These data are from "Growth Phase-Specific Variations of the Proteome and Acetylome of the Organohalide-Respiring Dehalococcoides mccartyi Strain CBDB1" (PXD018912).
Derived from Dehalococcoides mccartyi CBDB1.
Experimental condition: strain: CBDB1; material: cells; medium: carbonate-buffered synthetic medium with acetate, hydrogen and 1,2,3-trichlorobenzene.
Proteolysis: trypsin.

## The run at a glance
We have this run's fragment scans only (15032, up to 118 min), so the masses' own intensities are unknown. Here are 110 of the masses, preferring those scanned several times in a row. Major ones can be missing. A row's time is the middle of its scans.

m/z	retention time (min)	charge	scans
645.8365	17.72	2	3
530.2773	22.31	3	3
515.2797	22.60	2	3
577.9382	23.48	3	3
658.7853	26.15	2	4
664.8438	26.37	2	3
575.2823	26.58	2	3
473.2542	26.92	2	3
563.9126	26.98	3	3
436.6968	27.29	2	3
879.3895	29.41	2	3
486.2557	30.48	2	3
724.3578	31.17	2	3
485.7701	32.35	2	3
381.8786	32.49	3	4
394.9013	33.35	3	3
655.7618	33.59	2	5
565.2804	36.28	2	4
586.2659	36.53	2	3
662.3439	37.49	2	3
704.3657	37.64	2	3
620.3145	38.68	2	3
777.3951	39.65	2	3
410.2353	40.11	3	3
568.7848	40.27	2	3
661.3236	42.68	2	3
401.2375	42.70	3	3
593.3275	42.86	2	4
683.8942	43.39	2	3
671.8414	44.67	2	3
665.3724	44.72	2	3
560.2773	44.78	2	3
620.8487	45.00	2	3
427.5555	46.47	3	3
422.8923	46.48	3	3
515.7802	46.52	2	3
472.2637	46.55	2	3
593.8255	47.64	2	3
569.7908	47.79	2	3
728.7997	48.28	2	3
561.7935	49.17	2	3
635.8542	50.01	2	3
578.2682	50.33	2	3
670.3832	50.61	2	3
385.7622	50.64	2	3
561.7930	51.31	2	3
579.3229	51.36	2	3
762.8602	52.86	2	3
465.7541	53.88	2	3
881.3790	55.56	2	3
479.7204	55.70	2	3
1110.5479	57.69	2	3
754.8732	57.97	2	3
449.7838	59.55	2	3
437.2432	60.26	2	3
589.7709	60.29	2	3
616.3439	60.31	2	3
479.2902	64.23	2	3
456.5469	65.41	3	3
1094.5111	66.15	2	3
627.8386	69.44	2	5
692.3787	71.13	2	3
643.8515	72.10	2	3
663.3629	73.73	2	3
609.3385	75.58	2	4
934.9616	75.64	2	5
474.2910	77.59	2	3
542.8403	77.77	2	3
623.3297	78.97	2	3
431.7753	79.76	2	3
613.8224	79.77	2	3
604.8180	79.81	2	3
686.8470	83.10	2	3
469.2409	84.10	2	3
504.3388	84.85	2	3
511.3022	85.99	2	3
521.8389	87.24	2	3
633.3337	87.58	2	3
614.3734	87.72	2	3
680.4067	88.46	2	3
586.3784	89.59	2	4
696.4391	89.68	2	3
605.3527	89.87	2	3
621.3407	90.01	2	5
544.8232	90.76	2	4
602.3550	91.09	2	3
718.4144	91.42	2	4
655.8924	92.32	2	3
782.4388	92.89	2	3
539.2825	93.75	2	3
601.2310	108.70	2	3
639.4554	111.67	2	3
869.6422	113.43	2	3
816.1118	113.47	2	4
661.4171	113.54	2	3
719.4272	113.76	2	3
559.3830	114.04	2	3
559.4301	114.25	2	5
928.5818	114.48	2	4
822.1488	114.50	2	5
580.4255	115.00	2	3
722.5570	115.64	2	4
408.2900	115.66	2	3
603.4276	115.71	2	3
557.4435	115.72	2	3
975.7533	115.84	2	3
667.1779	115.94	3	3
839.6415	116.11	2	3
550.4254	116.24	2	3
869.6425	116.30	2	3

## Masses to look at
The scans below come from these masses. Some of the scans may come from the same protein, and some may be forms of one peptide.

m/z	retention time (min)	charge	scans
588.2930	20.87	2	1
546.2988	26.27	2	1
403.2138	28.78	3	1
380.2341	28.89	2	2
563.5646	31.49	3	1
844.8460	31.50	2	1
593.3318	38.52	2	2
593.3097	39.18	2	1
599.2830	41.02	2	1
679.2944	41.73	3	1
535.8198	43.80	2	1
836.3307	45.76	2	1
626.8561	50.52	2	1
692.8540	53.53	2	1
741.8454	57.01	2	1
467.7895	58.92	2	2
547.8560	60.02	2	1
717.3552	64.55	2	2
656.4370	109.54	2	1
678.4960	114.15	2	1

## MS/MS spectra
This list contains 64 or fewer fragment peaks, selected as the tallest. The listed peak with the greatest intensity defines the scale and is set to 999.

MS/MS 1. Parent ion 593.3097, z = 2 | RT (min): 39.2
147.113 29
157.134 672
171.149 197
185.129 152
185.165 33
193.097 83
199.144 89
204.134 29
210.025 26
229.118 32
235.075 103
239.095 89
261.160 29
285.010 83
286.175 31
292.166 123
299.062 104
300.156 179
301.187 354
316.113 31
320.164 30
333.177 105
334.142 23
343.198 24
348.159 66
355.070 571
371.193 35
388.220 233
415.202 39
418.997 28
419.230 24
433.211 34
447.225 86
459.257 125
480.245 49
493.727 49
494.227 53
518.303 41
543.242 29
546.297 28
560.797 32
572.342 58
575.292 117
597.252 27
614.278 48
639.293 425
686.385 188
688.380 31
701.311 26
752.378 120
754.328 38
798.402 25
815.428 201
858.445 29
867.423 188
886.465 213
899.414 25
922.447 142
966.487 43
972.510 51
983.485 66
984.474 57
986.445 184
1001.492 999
Ranked matches:
1. AIDAENLASPGK: confident
Peak annotations: 147.113: y1+ | 157.134: a2+ | 185.129: b2+ | 204.134: y2+ | 229.118: ID internal | 300.156: b3+ | 301.187: y3+ | 316.113: DAE internal | 343.198: a4+ | 371.193: b4+ | 388.220: y4+ | 459.257: y5+ | 572.342: y6+ | 597.252: b6-NH3+ | 614.278: b6+ | 686.385: y7+ | 798.402: b8+ | 815.428: y8+ | 867.423: b9-H2O+ | 886.465: y9+ | 983.485: y10-H2O+ | 984.474: y10-NH3+ | 1001.492: y10+

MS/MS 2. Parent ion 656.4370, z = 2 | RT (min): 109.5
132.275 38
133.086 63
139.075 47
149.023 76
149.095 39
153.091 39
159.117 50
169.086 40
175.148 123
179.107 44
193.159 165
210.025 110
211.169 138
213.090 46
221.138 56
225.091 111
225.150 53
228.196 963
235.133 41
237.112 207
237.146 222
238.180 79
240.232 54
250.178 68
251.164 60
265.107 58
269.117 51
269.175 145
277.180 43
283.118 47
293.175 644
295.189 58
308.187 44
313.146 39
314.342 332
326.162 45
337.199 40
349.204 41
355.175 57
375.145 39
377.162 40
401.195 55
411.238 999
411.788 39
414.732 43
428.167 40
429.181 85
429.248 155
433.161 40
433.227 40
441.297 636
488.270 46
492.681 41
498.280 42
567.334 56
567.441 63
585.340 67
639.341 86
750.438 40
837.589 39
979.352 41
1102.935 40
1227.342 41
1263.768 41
Ranked matches: unidentified

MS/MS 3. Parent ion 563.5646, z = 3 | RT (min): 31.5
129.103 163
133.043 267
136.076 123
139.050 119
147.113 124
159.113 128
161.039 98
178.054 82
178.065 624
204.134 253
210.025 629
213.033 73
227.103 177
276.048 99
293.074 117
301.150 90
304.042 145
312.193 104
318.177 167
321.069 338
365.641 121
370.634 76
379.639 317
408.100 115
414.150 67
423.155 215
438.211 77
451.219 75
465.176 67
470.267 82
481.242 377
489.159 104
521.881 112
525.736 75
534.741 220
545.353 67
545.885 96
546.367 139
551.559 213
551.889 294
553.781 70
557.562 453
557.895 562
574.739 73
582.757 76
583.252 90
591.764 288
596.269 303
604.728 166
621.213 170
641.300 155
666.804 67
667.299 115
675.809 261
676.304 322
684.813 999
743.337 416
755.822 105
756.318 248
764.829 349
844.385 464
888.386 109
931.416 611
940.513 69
Ranked matches:
1. C[+57.0215]C[+57.0215]SVNHSTFDYNGK: confident
Peak annotations: 129.103: y1-H2O+ | 133.043: a1+ | 136.076: immonium Y | 147.113: y1+ | 204.134: y2+ | 293.074: a2+ | 301.150: y3-NH3+ | 318.177: y3+ | 321.069: b2+ | 370.634: b6-H2O++ | 379.639: b6++ | 408.100: b3+ | 414.150: b7-H2O++ | 423.155: b7++ | 438.211: SVNH internal | 481.242: y4+ | 489.159: b4-H2O+ | 525.736: y9-H2O++ | 534.741: y9++ | 557.562: parent-H2O+++ | 557.895: parent-NH3+++ | 582.757: y10-H2O++ | 583.252: y10-NH3++ | 591.764: y10++ | 596.269: y5+ | 604.728: b10++ | 621.213: b5+ | 641.300: y11++ | 675.809: y12-H2O++ | 676.304: y12-NH3++ | 684.813: y12++ | 743.337: y6+ | 755.822: y13-H2O++ | 756.318: y13-NH3++ | 764.829: y13++ | 844.385: y7+ | 931.416: y8+

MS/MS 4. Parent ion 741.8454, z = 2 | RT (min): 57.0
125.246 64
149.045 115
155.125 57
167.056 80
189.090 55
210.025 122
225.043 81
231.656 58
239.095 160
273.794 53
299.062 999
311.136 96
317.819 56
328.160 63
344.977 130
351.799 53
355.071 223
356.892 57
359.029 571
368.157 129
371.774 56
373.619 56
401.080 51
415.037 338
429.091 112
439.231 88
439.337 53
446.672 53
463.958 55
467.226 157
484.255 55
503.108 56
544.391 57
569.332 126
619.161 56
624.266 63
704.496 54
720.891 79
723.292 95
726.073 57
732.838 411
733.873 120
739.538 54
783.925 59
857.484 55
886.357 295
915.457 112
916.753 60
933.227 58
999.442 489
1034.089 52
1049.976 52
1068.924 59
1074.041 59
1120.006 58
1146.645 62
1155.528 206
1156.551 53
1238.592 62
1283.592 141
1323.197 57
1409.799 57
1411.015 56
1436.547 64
Ranked matches:
1. QAQGVLYDC[+57.0215]LC[+57.0215]R: fairly confident
Peak annotations: 311.136: b3-NH3+ | 328.160: b3+ | 368.157: b4-NH3+ | 467.226: b5-NH3+ | 484.255: b5+ | 723.292: y5+ | 732.838: parent-H2O++ | 886.357: y6+ | 999.442: y7+ | 1155.528: y9+ | 1283.592: y10+

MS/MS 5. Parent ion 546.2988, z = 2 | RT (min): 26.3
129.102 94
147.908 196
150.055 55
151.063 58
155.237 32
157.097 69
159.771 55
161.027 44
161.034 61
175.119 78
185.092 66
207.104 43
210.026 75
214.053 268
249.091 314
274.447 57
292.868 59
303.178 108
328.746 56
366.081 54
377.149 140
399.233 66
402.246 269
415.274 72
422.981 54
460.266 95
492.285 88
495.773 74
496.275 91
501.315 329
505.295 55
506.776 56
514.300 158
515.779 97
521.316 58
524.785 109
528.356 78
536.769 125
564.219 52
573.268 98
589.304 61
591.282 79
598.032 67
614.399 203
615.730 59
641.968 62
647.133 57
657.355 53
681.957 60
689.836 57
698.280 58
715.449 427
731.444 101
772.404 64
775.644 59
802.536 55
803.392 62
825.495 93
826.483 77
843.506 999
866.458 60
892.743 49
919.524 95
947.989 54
Ranked matches:
1. TM[+15.9949]QTIVVQR: confident
Peak annotations: 175.119: y1+ | 185.092: b2-CH4SO+ | 249.091: b2+ | 303.178: y2+ | 377.149: b3+ | 402.246: y3+ | 495.773: y8++ | 496.275: y8++ isotope | 501.315: y4+ | 514.300: parent-CH4SO++ | 573.268: b5-H2O+ | 591.282: b5+ | 614.399: y5+ | 715.449: y6+ | 825.495: y7-H2O+ | 826.483: y7-NH3+ | 843.506: y7+

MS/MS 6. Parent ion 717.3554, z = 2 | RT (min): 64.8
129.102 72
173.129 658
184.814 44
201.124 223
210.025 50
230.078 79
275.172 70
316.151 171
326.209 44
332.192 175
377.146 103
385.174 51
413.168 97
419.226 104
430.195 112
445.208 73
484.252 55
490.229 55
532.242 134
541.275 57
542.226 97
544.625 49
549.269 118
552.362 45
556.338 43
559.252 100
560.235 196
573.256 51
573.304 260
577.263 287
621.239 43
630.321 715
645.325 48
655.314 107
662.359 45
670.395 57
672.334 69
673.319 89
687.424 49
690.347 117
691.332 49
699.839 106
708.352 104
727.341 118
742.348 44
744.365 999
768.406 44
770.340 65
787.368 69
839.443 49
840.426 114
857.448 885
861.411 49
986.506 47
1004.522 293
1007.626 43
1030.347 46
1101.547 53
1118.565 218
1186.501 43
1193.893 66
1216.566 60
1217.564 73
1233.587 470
Ranked matches:
1. SLDNFLNGPGSGGKA: confident
Peak annotations: 173.129: a2+ | 201.124: b2+ | 230.078: DN internal | 275.172: y3+ | 316.151: b3+ | 332.192: y4+ | 377.146: DNF internal | 413.168: b4-NH3+ | 419.226: y5+ | 430.195: b4+ | 484.252: PGSGGK internal | 490.229: LDNF internal | 549.269: a5+ | 559.252: b5-H2O+ | 560.235: b5-NH3+ | 573.304: y7+ | 577.263: b5+ | 630.321: y8+ | 672.334: b6-H2O+ | 673.319: b6-NH3+ | 690.347: b6+ | 708.352: parent-H2O++ | 727.341: y9-NH3+ | 744.365: y9+ | 787.368: b7-NH3+ | 839.443: y10-H2O+ | 840.426: y10-NH3+ | 857.448: y10+ | 861.411: b8+ | 986.506: y11-H2O+ | 1004.522: y11+ | 1118.565: y12+ | 1216.566: b13+ | 1217.564: b13+ isotope | 1233.587: y13+

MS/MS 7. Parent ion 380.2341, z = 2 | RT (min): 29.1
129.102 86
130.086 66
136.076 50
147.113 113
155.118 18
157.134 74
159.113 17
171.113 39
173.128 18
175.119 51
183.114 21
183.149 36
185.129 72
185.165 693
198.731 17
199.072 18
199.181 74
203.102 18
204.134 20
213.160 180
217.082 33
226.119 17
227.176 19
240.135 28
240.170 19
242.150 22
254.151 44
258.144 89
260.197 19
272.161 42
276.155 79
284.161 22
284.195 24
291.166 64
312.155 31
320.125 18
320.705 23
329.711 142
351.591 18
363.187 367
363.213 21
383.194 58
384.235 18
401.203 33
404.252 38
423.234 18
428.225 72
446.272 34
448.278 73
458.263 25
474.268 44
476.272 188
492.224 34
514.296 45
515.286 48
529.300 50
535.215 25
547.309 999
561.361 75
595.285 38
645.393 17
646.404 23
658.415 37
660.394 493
Ranked matches:
1. VLALSEK: confident
Peak annotations: 129.102: y1-H2O+ | 130.086: y1-NH3+ | 147.113: y1+ | 157.134: LA-CO internal | 185.129: LA internal | 185.165: a2+ | 199.072: SE-H2O internal | 213.160: b2+ | 217.082: SE internal | 254.151: ALS-H2O internal | 258.144: y2-H2O+ | 272.161: ALS internal | 276.155: y2+ | 284.195: b3+ | 363.187: y3+ | 401.203: ALSE internal | 458.263: y4-H2O+ | 476.272: y4+ | 529.300: y5-H2O+ | 547.309: y5+ | 660.394: y6+

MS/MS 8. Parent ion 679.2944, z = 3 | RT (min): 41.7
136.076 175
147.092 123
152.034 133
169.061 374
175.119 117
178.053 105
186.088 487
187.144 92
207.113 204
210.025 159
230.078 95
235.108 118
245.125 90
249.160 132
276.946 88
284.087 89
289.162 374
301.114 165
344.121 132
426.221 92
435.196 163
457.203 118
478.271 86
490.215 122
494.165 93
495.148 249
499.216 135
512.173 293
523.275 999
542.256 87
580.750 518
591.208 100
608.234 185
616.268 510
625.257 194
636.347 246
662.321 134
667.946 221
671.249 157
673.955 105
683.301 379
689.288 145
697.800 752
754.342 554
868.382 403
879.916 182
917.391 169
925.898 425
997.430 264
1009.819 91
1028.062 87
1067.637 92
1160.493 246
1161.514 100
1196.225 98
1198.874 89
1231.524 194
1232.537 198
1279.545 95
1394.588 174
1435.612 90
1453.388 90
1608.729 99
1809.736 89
Ranked matches:
1. GQDNNLYAYENAC[+57.0215]PHGGR: confident
Peak annotations: 136.076: immonium Y | 169.061: b2-NH3+ | 175.119: y1+ | 186.088: b2+ | 207.113: YA-CO internal | 230.078: DN internal | 235.108: YA internal | 284.087: b3-NH3+ | 289.162: y3+ | 301.114: b3+ | 344.121: DNN internal | 426.221: y4+ | 457.203: DNNL internal | 490.215: y9-H2O++ | 499.216: y9++ | 512.173: b5-NH3+ | 523.275: y5+ | 580.750: y10++ | 616.268: y11++ | 625.257: b6-NH3+ | 683.301: y6+ | 689.288: y12-NH3++ | 697.800: y12++ | 754.342: y7+ | 868.382: y8+ | 917.391: y16-NH3++ | 925.898: y16++ | 997.430: y9+ | 1160.493: y10+ | 1231.524: y11+ | 1232.537: y11+ isotope | 1394.588: y12+

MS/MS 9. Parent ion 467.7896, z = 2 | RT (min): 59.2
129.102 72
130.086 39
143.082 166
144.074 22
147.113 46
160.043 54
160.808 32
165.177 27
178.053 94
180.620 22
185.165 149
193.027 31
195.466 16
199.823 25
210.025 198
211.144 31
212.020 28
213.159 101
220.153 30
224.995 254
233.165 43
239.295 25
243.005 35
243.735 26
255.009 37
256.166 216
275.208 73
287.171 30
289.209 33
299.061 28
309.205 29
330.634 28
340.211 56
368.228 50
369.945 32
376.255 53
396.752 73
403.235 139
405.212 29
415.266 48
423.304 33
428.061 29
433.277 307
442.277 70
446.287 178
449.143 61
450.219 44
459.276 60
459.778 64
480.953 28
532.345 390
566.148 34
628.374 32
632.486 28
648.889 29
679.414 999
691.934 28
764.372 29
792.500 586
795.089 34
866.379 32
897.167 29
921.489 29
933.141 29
Ranked matches: unassigned

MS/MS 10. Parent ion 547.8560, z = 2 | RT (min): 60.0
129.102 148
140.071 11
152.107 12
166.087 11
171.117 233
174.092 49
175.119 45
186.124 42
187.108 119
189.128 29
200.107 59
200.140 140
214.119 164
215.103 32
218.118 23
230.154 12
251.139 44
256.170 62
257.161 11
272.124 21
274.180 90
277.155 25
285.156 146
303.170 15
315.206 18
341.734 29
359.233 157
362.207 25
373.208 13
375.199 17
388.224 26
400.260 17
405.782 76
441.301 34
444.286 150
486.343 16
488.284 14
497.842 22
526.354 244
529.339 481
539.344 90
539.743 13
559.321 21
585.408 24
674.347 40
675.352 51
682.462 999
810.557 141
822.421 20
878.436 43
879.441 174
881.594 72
Ranked matches:
1. [+43.0058]-GLAKPVLVVR: fairly confident
Peak annotations: 175.119: y1+ | 186.124: a2+ | 200.140: AK internal | 214.119: b2+ | 257.161: a3+ | 285.156: b3+ | 341.734: y6++ | 405.782: y7++ | 441.301: y8++ | 486.343: y4+ | 497.842: y9++ | 539.344: parent-NH3++ | 585.408: y5+ | 682.462: y6+ | 810.557: y7+ | 881.594: y8+

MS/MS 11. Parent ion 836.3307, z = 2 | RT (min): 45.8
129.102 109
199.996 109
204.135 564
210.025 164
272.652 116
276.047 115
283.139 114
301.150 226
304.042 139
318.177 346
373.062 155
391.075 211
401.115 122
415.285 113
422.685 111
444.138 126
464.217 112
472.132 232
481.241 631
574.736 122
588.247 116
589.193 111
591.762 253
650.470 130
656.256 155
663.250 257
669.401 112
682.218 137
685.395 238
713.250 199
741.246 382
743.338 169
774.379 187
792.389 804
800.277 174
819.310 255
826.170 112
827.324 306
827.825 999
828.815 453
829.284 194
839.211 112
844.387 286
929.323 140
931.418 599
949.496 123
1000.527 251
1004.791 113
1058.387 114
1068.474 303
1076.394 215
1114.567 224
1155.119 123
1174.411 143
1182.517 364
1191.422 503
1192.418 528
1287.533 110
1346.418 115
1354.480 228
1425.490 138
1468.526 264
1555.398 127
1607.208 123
Against scan 3, this peptide measures about 17.03 Da lighter. Shared peaks include scan 3's y2+, y3+, y4+, y6+, y7+, y8+ and y10++. Shifted by that mass: scan 3's b2+ to 304.042, b3+ to 391.075.
Ranked matches:
1. C[+39.9949]C[+57.0215]SVNHSTFDYNGK: fairly confident
Peak annotations: 129.102: y1-H2O+ | 204.135: y2+ | 276.047: a2+ | 301.150: y3-NH3+ | 304.042: b2+ | 318.177: y3+ | 373.062: b3-H2O+ | 391.075: b3+ | 464.217: y4-NH3+ | 472.132: b4-H2O+ | 481.241: y4+ | 591.762: y10++ | 713.250: a6+ | 741.246: b6+ | 743.338: y6+ | 827.324: parent-H2O++ | 827.825: parent-NH3++ | 844.387: y7+ | 929.323: b8+ | 931.418: y8+ | 1058.387: b9-H2O+ | 1068.474: y9+ | 1076.394: b9+ | 1182.517: y10+ | 1191.422: b10+ | 1192.418: b10+ isotope | 1354.480: b11+ | 1468.526: b12+

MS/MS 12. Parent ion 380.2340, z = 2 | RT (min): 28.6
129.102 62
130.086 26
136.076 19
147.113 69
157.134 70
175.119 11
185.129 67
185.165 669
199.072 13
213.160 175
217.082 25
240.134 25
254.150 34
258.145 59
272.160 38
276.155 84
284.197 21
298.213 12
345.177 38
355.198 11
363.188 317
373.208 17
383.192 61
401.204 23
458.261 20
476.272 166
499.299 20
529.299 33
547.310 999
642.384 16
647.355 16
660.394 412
The same precursor as scan 7. Shared peaks include scan 7's b2+, b3+, y1+, y2+, y3+, y4+, y5+ and y6+.
Ranked matches:
1. VLALSEK: confident
Peak annotations: 129.102: y1-H2O+ | 130.086: y1-NH3+ | 147.113: y1+ | 157.134: LA-CO internal | 185.129: LA internal | 185.165: a2+ | 199.072: SE-H2O internal | 213.160: b2+ | 217.082: SE internal | 254.150: ALS-H2O internal | 258.145: y2-H2O+ | 272.160: ALS internal | 276.155: y2+ | 284.197: b3+ | 298.213: LAL internal | 345.177: y3-H2O+ | 363.188: y3+ | 401.204: ALSE internal | 458.261: y4-H2O+ | 476.272: y4+ | 529.299: y5-H2O+ | 547.310: y5+ | 642.384: y6-H2O+ | 660.394: y6+

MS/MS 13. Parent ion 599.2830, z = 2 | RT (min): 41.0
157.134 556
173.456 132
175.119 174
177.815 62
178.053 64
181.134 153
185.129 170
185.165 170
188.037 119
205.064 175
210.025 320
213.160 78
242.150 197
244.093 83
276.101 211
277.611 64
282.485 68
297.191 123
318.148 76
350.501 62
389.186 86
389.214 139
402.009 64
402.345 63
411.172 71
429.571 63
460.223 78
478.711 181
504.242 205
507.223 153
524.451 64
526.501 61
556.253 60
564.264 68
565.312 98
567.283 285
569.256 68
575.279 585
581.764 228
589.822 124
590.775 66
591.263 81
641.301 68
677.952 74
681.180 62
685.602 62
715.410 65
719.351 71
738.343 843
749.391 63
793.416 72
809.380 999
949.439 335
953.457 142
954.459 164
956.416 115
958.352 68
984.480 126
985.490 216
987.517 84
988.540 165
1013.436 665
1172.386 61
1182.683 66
Ranked matches:
1. ALGM[+15.9949]AYADVDR: confident
Peak annotations: 157.134: a2+ | 175.119: y1+ | 185.129: b2+ | 205.064: GM[+15.9949] internal | 242.150: b3+ | 276.101: GM[+15.9949]A internal | 318.148: LGM[+15.9949] internal | 389.186: b4+ | 389.214: y3+ | 460.223: b5+ | 478.711: y8++ | 504.242: y4+ | 507.223: y9++ | 567.283: parent-CH4SO++ | 575.279: y5+ | 590.775: parent-NH3++ | 738.343: y6+ | 809.380: y7+ | 949.439: y9-CH4SO+ | 956.416: y8+ | 1013.436: y9+

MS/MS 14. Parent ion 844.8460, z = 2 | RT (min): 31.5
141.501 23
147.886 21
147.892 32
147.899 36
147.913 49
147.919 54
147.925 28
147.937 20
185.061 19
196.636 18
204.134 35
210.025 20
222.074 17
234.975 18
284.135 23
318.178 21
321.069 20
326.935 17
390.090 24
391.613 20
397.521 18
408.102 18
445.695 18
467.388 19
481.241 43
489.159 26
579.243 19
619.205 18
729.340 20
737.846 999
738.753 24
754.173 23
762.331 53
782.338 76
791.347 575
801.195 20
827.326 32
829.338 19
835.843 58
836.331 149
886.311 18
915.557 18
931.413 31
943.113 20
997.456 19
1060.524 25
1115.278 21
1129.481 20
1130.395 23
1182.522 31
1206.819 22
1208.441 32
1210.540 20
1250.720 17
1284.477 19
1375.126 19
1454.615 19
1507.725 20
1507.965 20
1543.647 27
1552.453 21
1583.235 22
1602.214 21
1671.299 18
Same neutral mass as scan 3, in a different charge state and at about the same time. Shared peaks include that scan's b2+, b3+, y2+, y3+, y4+ and y8+.
Ranked matches:
1. C[+57.0215]C[+57.0215]SVNHSTFDYNGK: confident
Peak annotations: 204.134: y2+ | 318.178: y3+ | 321.069: b2+ | 390.090: b3-H2O+ | 408.102: b3+ | 481.241: y4+ | 489.159: b4-H2O+ | 579.243: y5-NH3+ | 835.843: parent-H2O++ | 836.331: parent-NH3++ | 931.413: y8+ | 1182.522: y10+ | 1208.441: b10+

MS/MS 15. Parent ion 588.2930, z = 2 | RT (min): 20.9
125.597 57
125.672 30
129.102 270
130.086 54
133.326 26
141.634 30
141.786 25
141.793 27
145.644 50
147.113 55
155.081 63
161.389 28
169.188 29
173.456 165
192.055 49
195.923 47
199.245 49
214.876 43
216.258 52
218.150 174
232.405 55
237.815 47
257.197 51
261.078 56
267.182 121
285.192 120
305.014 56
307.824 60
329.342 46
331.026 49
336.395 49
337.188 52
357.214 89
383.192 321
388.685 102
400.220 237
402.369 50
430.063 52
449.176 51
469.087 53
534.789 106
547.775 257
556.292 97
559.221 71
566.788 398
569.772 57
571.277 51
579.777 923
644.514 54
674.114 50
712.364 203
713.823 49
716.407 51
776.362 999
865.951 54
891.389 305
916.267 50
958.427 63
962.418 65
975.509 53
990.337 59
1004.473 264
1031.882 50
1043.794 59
Ranked matches:
1. [+43.0058]-KIDPM[+15.9949]QGEAK: leaning
2. K[+43.0058]IDPM[+15.9949]QGEAK: doubtful
Peak annotations, assuming the first: 129.102: y1-H2O+ | 130.086: y1-NH3+ | 147.113: y1+ | 218.150: y2+ | 257.197: a2+ | 267.182: b2-H2O+ | 285.192: b2+ | 383.192: b3-NH3+ | 388.685: y7++ | 400.220: b3+ | 556.292: parent-CH4SO++ | 559.221: PM[+15.9949]QGE internal | 579.777: parent-NH3++ | 712.364: y7-CH4SO+ | 776.362: y7+ | 891.389: y8+ | 958.427: b8+ | 1004.473: y9+

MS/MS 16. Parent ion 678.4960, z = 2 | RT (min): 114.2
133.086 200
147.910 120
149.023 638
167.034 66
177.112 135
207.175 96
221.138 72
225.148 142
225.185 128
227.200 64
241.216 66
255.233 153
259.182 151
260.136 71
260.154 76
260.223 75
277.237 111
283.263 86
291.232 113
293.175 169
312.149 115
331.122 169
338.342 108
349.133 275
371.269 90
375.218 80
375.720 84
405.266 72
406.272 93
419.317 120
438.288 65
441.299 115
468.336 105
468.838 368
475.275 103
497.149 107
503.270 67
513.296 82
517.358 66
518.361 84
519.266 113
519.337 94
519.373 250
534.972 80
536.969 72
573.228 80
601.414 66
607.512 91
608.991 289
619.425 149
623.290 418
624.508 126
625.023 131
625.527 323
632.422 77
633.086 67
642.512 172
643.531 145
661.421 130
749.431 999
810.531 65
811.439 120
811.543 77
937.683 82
Ranked matches: unidentified

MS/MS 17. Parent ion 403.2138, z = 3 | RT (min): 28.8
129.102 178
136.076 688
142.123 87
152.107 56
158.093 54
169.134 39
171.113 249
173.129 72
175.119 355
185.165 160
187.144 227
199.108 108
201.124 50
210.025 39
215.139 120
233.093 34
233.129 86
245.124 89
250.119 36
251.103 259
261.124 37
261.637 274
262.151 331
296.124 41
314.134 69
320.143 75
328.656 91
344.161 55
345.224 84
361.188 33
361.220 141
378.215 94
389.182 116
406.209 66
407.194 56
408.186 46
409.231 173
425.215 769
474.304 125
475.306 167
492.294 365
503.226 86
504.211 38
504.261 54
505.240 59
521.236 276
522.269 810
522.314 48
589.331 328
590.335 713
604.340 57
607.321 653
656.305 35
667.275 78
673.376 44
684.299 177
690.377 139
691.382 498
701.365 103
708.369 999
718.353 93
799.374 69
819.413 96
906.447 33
Ranked matches: no peptide assigned
Several fragments fit a peptide of similar m/z: DYKNYPYSR, 3+, precursor 402.52. Ions: 175.119: y1+ | 262.151: y2+ | 407.194: b3+ | 425.215: y3+ | 521.236: b4+ | 522.269: y4+ | 684.299: b5+ | 799.374: y6+

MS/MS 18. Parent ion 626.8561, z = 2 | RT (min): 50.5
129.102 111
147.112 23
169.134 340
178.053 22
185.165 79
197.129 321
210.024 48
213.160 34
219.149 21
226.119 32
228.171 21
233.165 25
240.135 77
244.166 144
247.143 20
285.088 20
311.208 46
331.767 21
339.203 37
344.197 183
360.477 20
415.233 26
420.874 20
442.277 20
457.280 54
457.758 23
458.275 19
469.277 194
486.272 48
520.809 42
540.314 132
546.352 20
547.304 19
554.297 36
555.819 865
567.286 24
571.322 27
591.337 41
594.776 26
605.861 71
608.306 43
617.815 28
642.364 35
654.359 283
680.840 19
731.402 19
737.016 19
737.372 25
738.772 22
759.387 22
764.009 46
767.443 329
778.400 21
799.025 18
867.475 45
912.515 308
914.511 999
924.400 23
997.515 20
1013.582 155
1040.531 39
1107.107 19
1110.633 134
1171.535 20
Ranked matches:
1. AAPVFINAPQPK: confident
Peak annotations: 129.102: y1-H2O+ | 147.112: y1+ | 169.134: PV-CO internal | 197.129: PV internal | 219.149: VF-CO internal | 226.119: PQ internal | 240.135: b3+ | 244.166: y2+ | 247.143: VF internal | 311.208: a4+ | 339.203: b4+ | 344.197: PVF internal | 415.233: APVF internal | 457.280: PVFI internal | 457.758: y8++ | 458.275: a5+ | 469.277: y4+ | 486.272: b5+ | 540.314: y5+ | 547.304: y10-NH3++ | 555.819: y10++ | 571.322: PVFIN internal | 591.337: y11++ | 642.364: PVFINA internal | 654.359: y6+ | 767.443: y7+ | 914.511: y8+ | 1013.582: y9+ | 1110.633: y10+

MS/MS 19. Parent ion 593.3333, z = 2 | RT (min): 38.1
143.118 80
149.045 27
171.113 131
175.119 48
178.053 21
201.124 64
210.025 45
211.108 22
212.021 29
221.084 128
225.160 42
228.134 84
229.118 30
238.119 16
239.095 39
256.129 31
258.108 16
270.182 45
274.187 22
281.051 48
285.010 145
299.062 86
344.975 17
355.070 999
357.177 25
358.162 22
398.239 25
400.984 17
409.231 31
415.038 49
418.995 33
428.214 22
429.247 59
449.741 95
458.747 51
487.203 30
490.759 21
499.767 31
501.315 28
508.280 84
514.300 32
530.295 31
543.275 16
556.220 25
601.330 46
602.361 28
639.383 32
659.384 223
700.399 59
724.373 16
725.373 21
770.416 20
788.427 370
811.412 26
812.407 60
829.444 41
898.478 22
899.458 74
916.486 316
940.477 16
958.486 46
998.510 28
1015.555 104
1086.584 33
Ranked matches:
1. VAVQEGTNLVR: confident
Peak annotations: 143.118: a2+ | 171.113: b2+ | 175.119: y1+ | 228.134: VQ internal | 258.108: QE internal | 270.182: b3+ | 274.187: y2+ | 357.177: VQE internal | 398.239: b4+ | 428.214: AVQE internal | 449.741: y8-H2O++ | 458.747: y8++ | 499.767: y9-NH3++ | 501.315: y4+ | 508.280: y9++ | 602.361: y5+ | 659.384: y6+ | 770.416: y7-H2O+ | 788.427: y7+ | 898.478: y8-H2O+ | 899.458: y8-NH3+ | 916.486: y8+ | 1015.555: y9+ | 1086.584: y10+

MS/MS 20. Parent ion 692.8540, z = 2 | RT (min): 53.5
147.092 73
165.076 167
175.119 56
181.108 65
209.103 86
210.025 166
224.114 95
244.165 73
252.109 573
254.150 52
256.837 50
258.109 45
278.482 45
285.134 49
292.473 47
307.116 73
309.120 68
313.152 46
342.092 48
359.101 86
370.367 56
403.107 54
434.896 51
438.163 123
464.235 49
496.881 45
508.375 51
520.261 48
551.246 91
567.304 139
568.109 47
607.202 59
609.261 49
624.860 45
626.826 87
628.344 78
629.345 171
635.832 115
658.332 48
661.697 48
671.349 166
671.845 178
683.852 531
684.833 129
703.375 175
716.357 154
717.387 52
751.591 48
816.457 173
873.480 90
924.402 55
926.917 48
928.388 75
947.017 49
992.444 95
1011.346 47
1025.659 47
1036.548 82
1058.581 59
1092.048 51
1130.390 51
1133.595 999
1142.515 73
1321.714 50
Ranked matches: unidentified

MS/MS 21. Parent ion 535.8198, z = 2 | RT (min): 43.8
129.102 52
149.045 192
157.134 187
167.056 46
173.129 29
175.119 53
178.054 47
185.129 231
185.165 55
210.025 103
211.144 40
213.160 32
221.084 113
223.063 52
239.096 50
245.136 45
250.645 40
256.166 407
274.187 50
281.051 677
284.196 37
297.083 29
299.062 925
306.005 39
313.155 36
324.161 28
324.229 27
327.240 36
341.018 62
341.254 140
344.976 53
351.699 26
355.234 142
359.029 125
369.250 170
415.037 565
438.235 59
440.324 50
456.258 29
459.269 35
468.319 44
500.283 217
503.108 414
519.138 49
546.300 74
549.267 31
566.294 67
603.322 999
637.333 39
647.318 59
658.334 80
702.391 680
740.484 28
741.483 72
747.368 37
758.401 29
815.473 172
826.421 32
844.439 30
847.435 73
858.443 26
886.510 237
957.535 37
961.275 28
Ranked matches:
1. LAALVGSANVR: confident
Peak annotations: 157.134: a2+ | 175.119: y1+ | 185.129: b2+ | 256.166: b3+ | 274.187: y2+ | 284.196: ALV internal | 341.254: a4+ | 351.699: y7++ | 355.234: AALV internal | 369.250: b4+ | 440.324: a5+ | 459.269: y4+ | 468.319: b5+ | 546.300: y5+ | 603.322: y6+ | 702.391: y7+ | 815.473: y8+ | 886.510: y9+

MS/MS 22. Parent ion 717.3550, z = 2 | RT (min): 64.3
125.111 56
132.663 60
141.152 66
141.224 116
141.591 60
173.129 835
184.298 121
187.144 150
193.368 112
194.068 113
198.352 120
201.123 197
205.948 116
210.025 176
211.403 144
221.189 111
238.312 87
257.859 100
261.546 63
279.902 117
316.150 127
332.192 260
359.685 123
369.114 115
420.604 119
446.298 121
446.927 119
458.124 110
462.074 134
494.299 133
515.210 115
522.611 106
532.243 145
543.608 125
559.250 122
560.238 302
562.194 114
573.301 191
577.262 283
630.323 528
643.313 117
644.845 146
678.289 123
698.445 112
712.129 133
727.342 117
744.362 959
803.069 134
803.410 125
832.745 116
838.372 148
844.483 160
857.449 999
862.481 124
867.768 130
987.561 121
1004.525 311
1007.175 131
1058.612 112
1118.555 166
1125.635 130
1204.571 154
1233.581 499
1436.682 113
The same precursor as scan 6. The peaks in common include scan 6's y4+, y7+, y8+, y9+, y10+, y11+, y12+ and y13+.
Ranked matches:
1. SLDNFLNGPGSGGKA: confident
Peak annotations: 173.129: a2+ | 201.123: b2+ | 316.150: b3+ | 332.192: y4+ | 559.250: b5-H2O+ | 560.238: b5-NH3+ | 573.301: y7+ | 577.262: b5+ | 630.323: y8+ | 727.342: y9-NH3+ | 744.362: y9+ | 857.449: y10+ | 1004.525: y11+ | 1118.555: y12+ | 1233.581: y13+

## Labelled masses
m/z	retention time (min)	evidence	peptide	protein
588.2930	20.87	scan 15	[+43.0058]-KIDPM[+15.9949]QGEAK (site uncertain)	cbdbA328
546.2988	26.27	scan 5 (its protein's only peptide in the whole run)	TM[+15.9949]QTIVVQR	cbdbA102 (rests on one peptide)
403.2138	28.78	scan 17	unknown	-
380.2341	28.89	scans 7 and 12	VLALSEK	cbdbA328
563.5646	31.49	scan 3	C[+57.0215]C[+57.0215]SVNHSTFDYNGK	cbdbA328
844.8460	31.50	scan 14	C[+57.0215]C[+57.0215]SVNHSTFDYNGK	cbdbA328
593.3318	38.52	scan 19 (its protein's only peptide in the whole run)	VAVQEGTNLVR	cbdbA730 (rests on one peptide)
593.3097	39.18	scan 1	AIDAENLASPGK	tatB
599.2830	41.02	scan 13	ALGM[+15.9949]AYADVDR	dnaE
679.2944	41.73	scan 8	GQDNNLYAYENAC[+57.0215]PHGGR	cbdbA328
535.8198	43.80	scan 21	LAALVGSANVR	dnaE
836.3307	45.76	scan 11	C[+39.9949]C[+57.0215]SVNHSTFDYNGK	cbdbA328
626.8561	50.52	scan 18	AAPVFINAPQPK	dnaE
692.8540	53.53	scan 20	unknown	-
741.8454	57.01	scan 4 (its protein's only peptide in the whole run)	QAQGVLYDC[+57.0215]LC[+57.0215]R	glmS (rests on one peptide)
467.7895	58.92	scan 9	unknown	-
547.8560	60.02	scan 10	[+43.0058]-GLAKPVLVVR	cbdbA328
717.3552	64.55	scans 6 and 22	SLDNFLNGPGSGGKA	tatB
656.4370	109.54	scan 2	unknown	-
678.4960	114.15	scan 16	unknown	-

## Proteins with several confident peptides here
- Scans 1, 6 and 22: 2 peptides of Twin-arginine translocation protein TatB (tatB, A0A916NW89). These scans cover residues 55-66 and 82-96 of its 96 residues.
- Scans 3, 7, 8, 10, 11, 12, 14 and 15: 5 peptides of Iron-sulfur cluster-binding protein, Rieske domain (cbdbA328, A0A916KLT0). These scans cover residues 28-34, 44-81 and 84-97 of its 125 residues.
- Scans 13, 18 and 21: 3 peptides of DNA polymerase III subunit alpha (dnaE, A0A916KN52). These scans cover residues 438-448, 1064-1075 and 1152-1162 of its 1170 residues.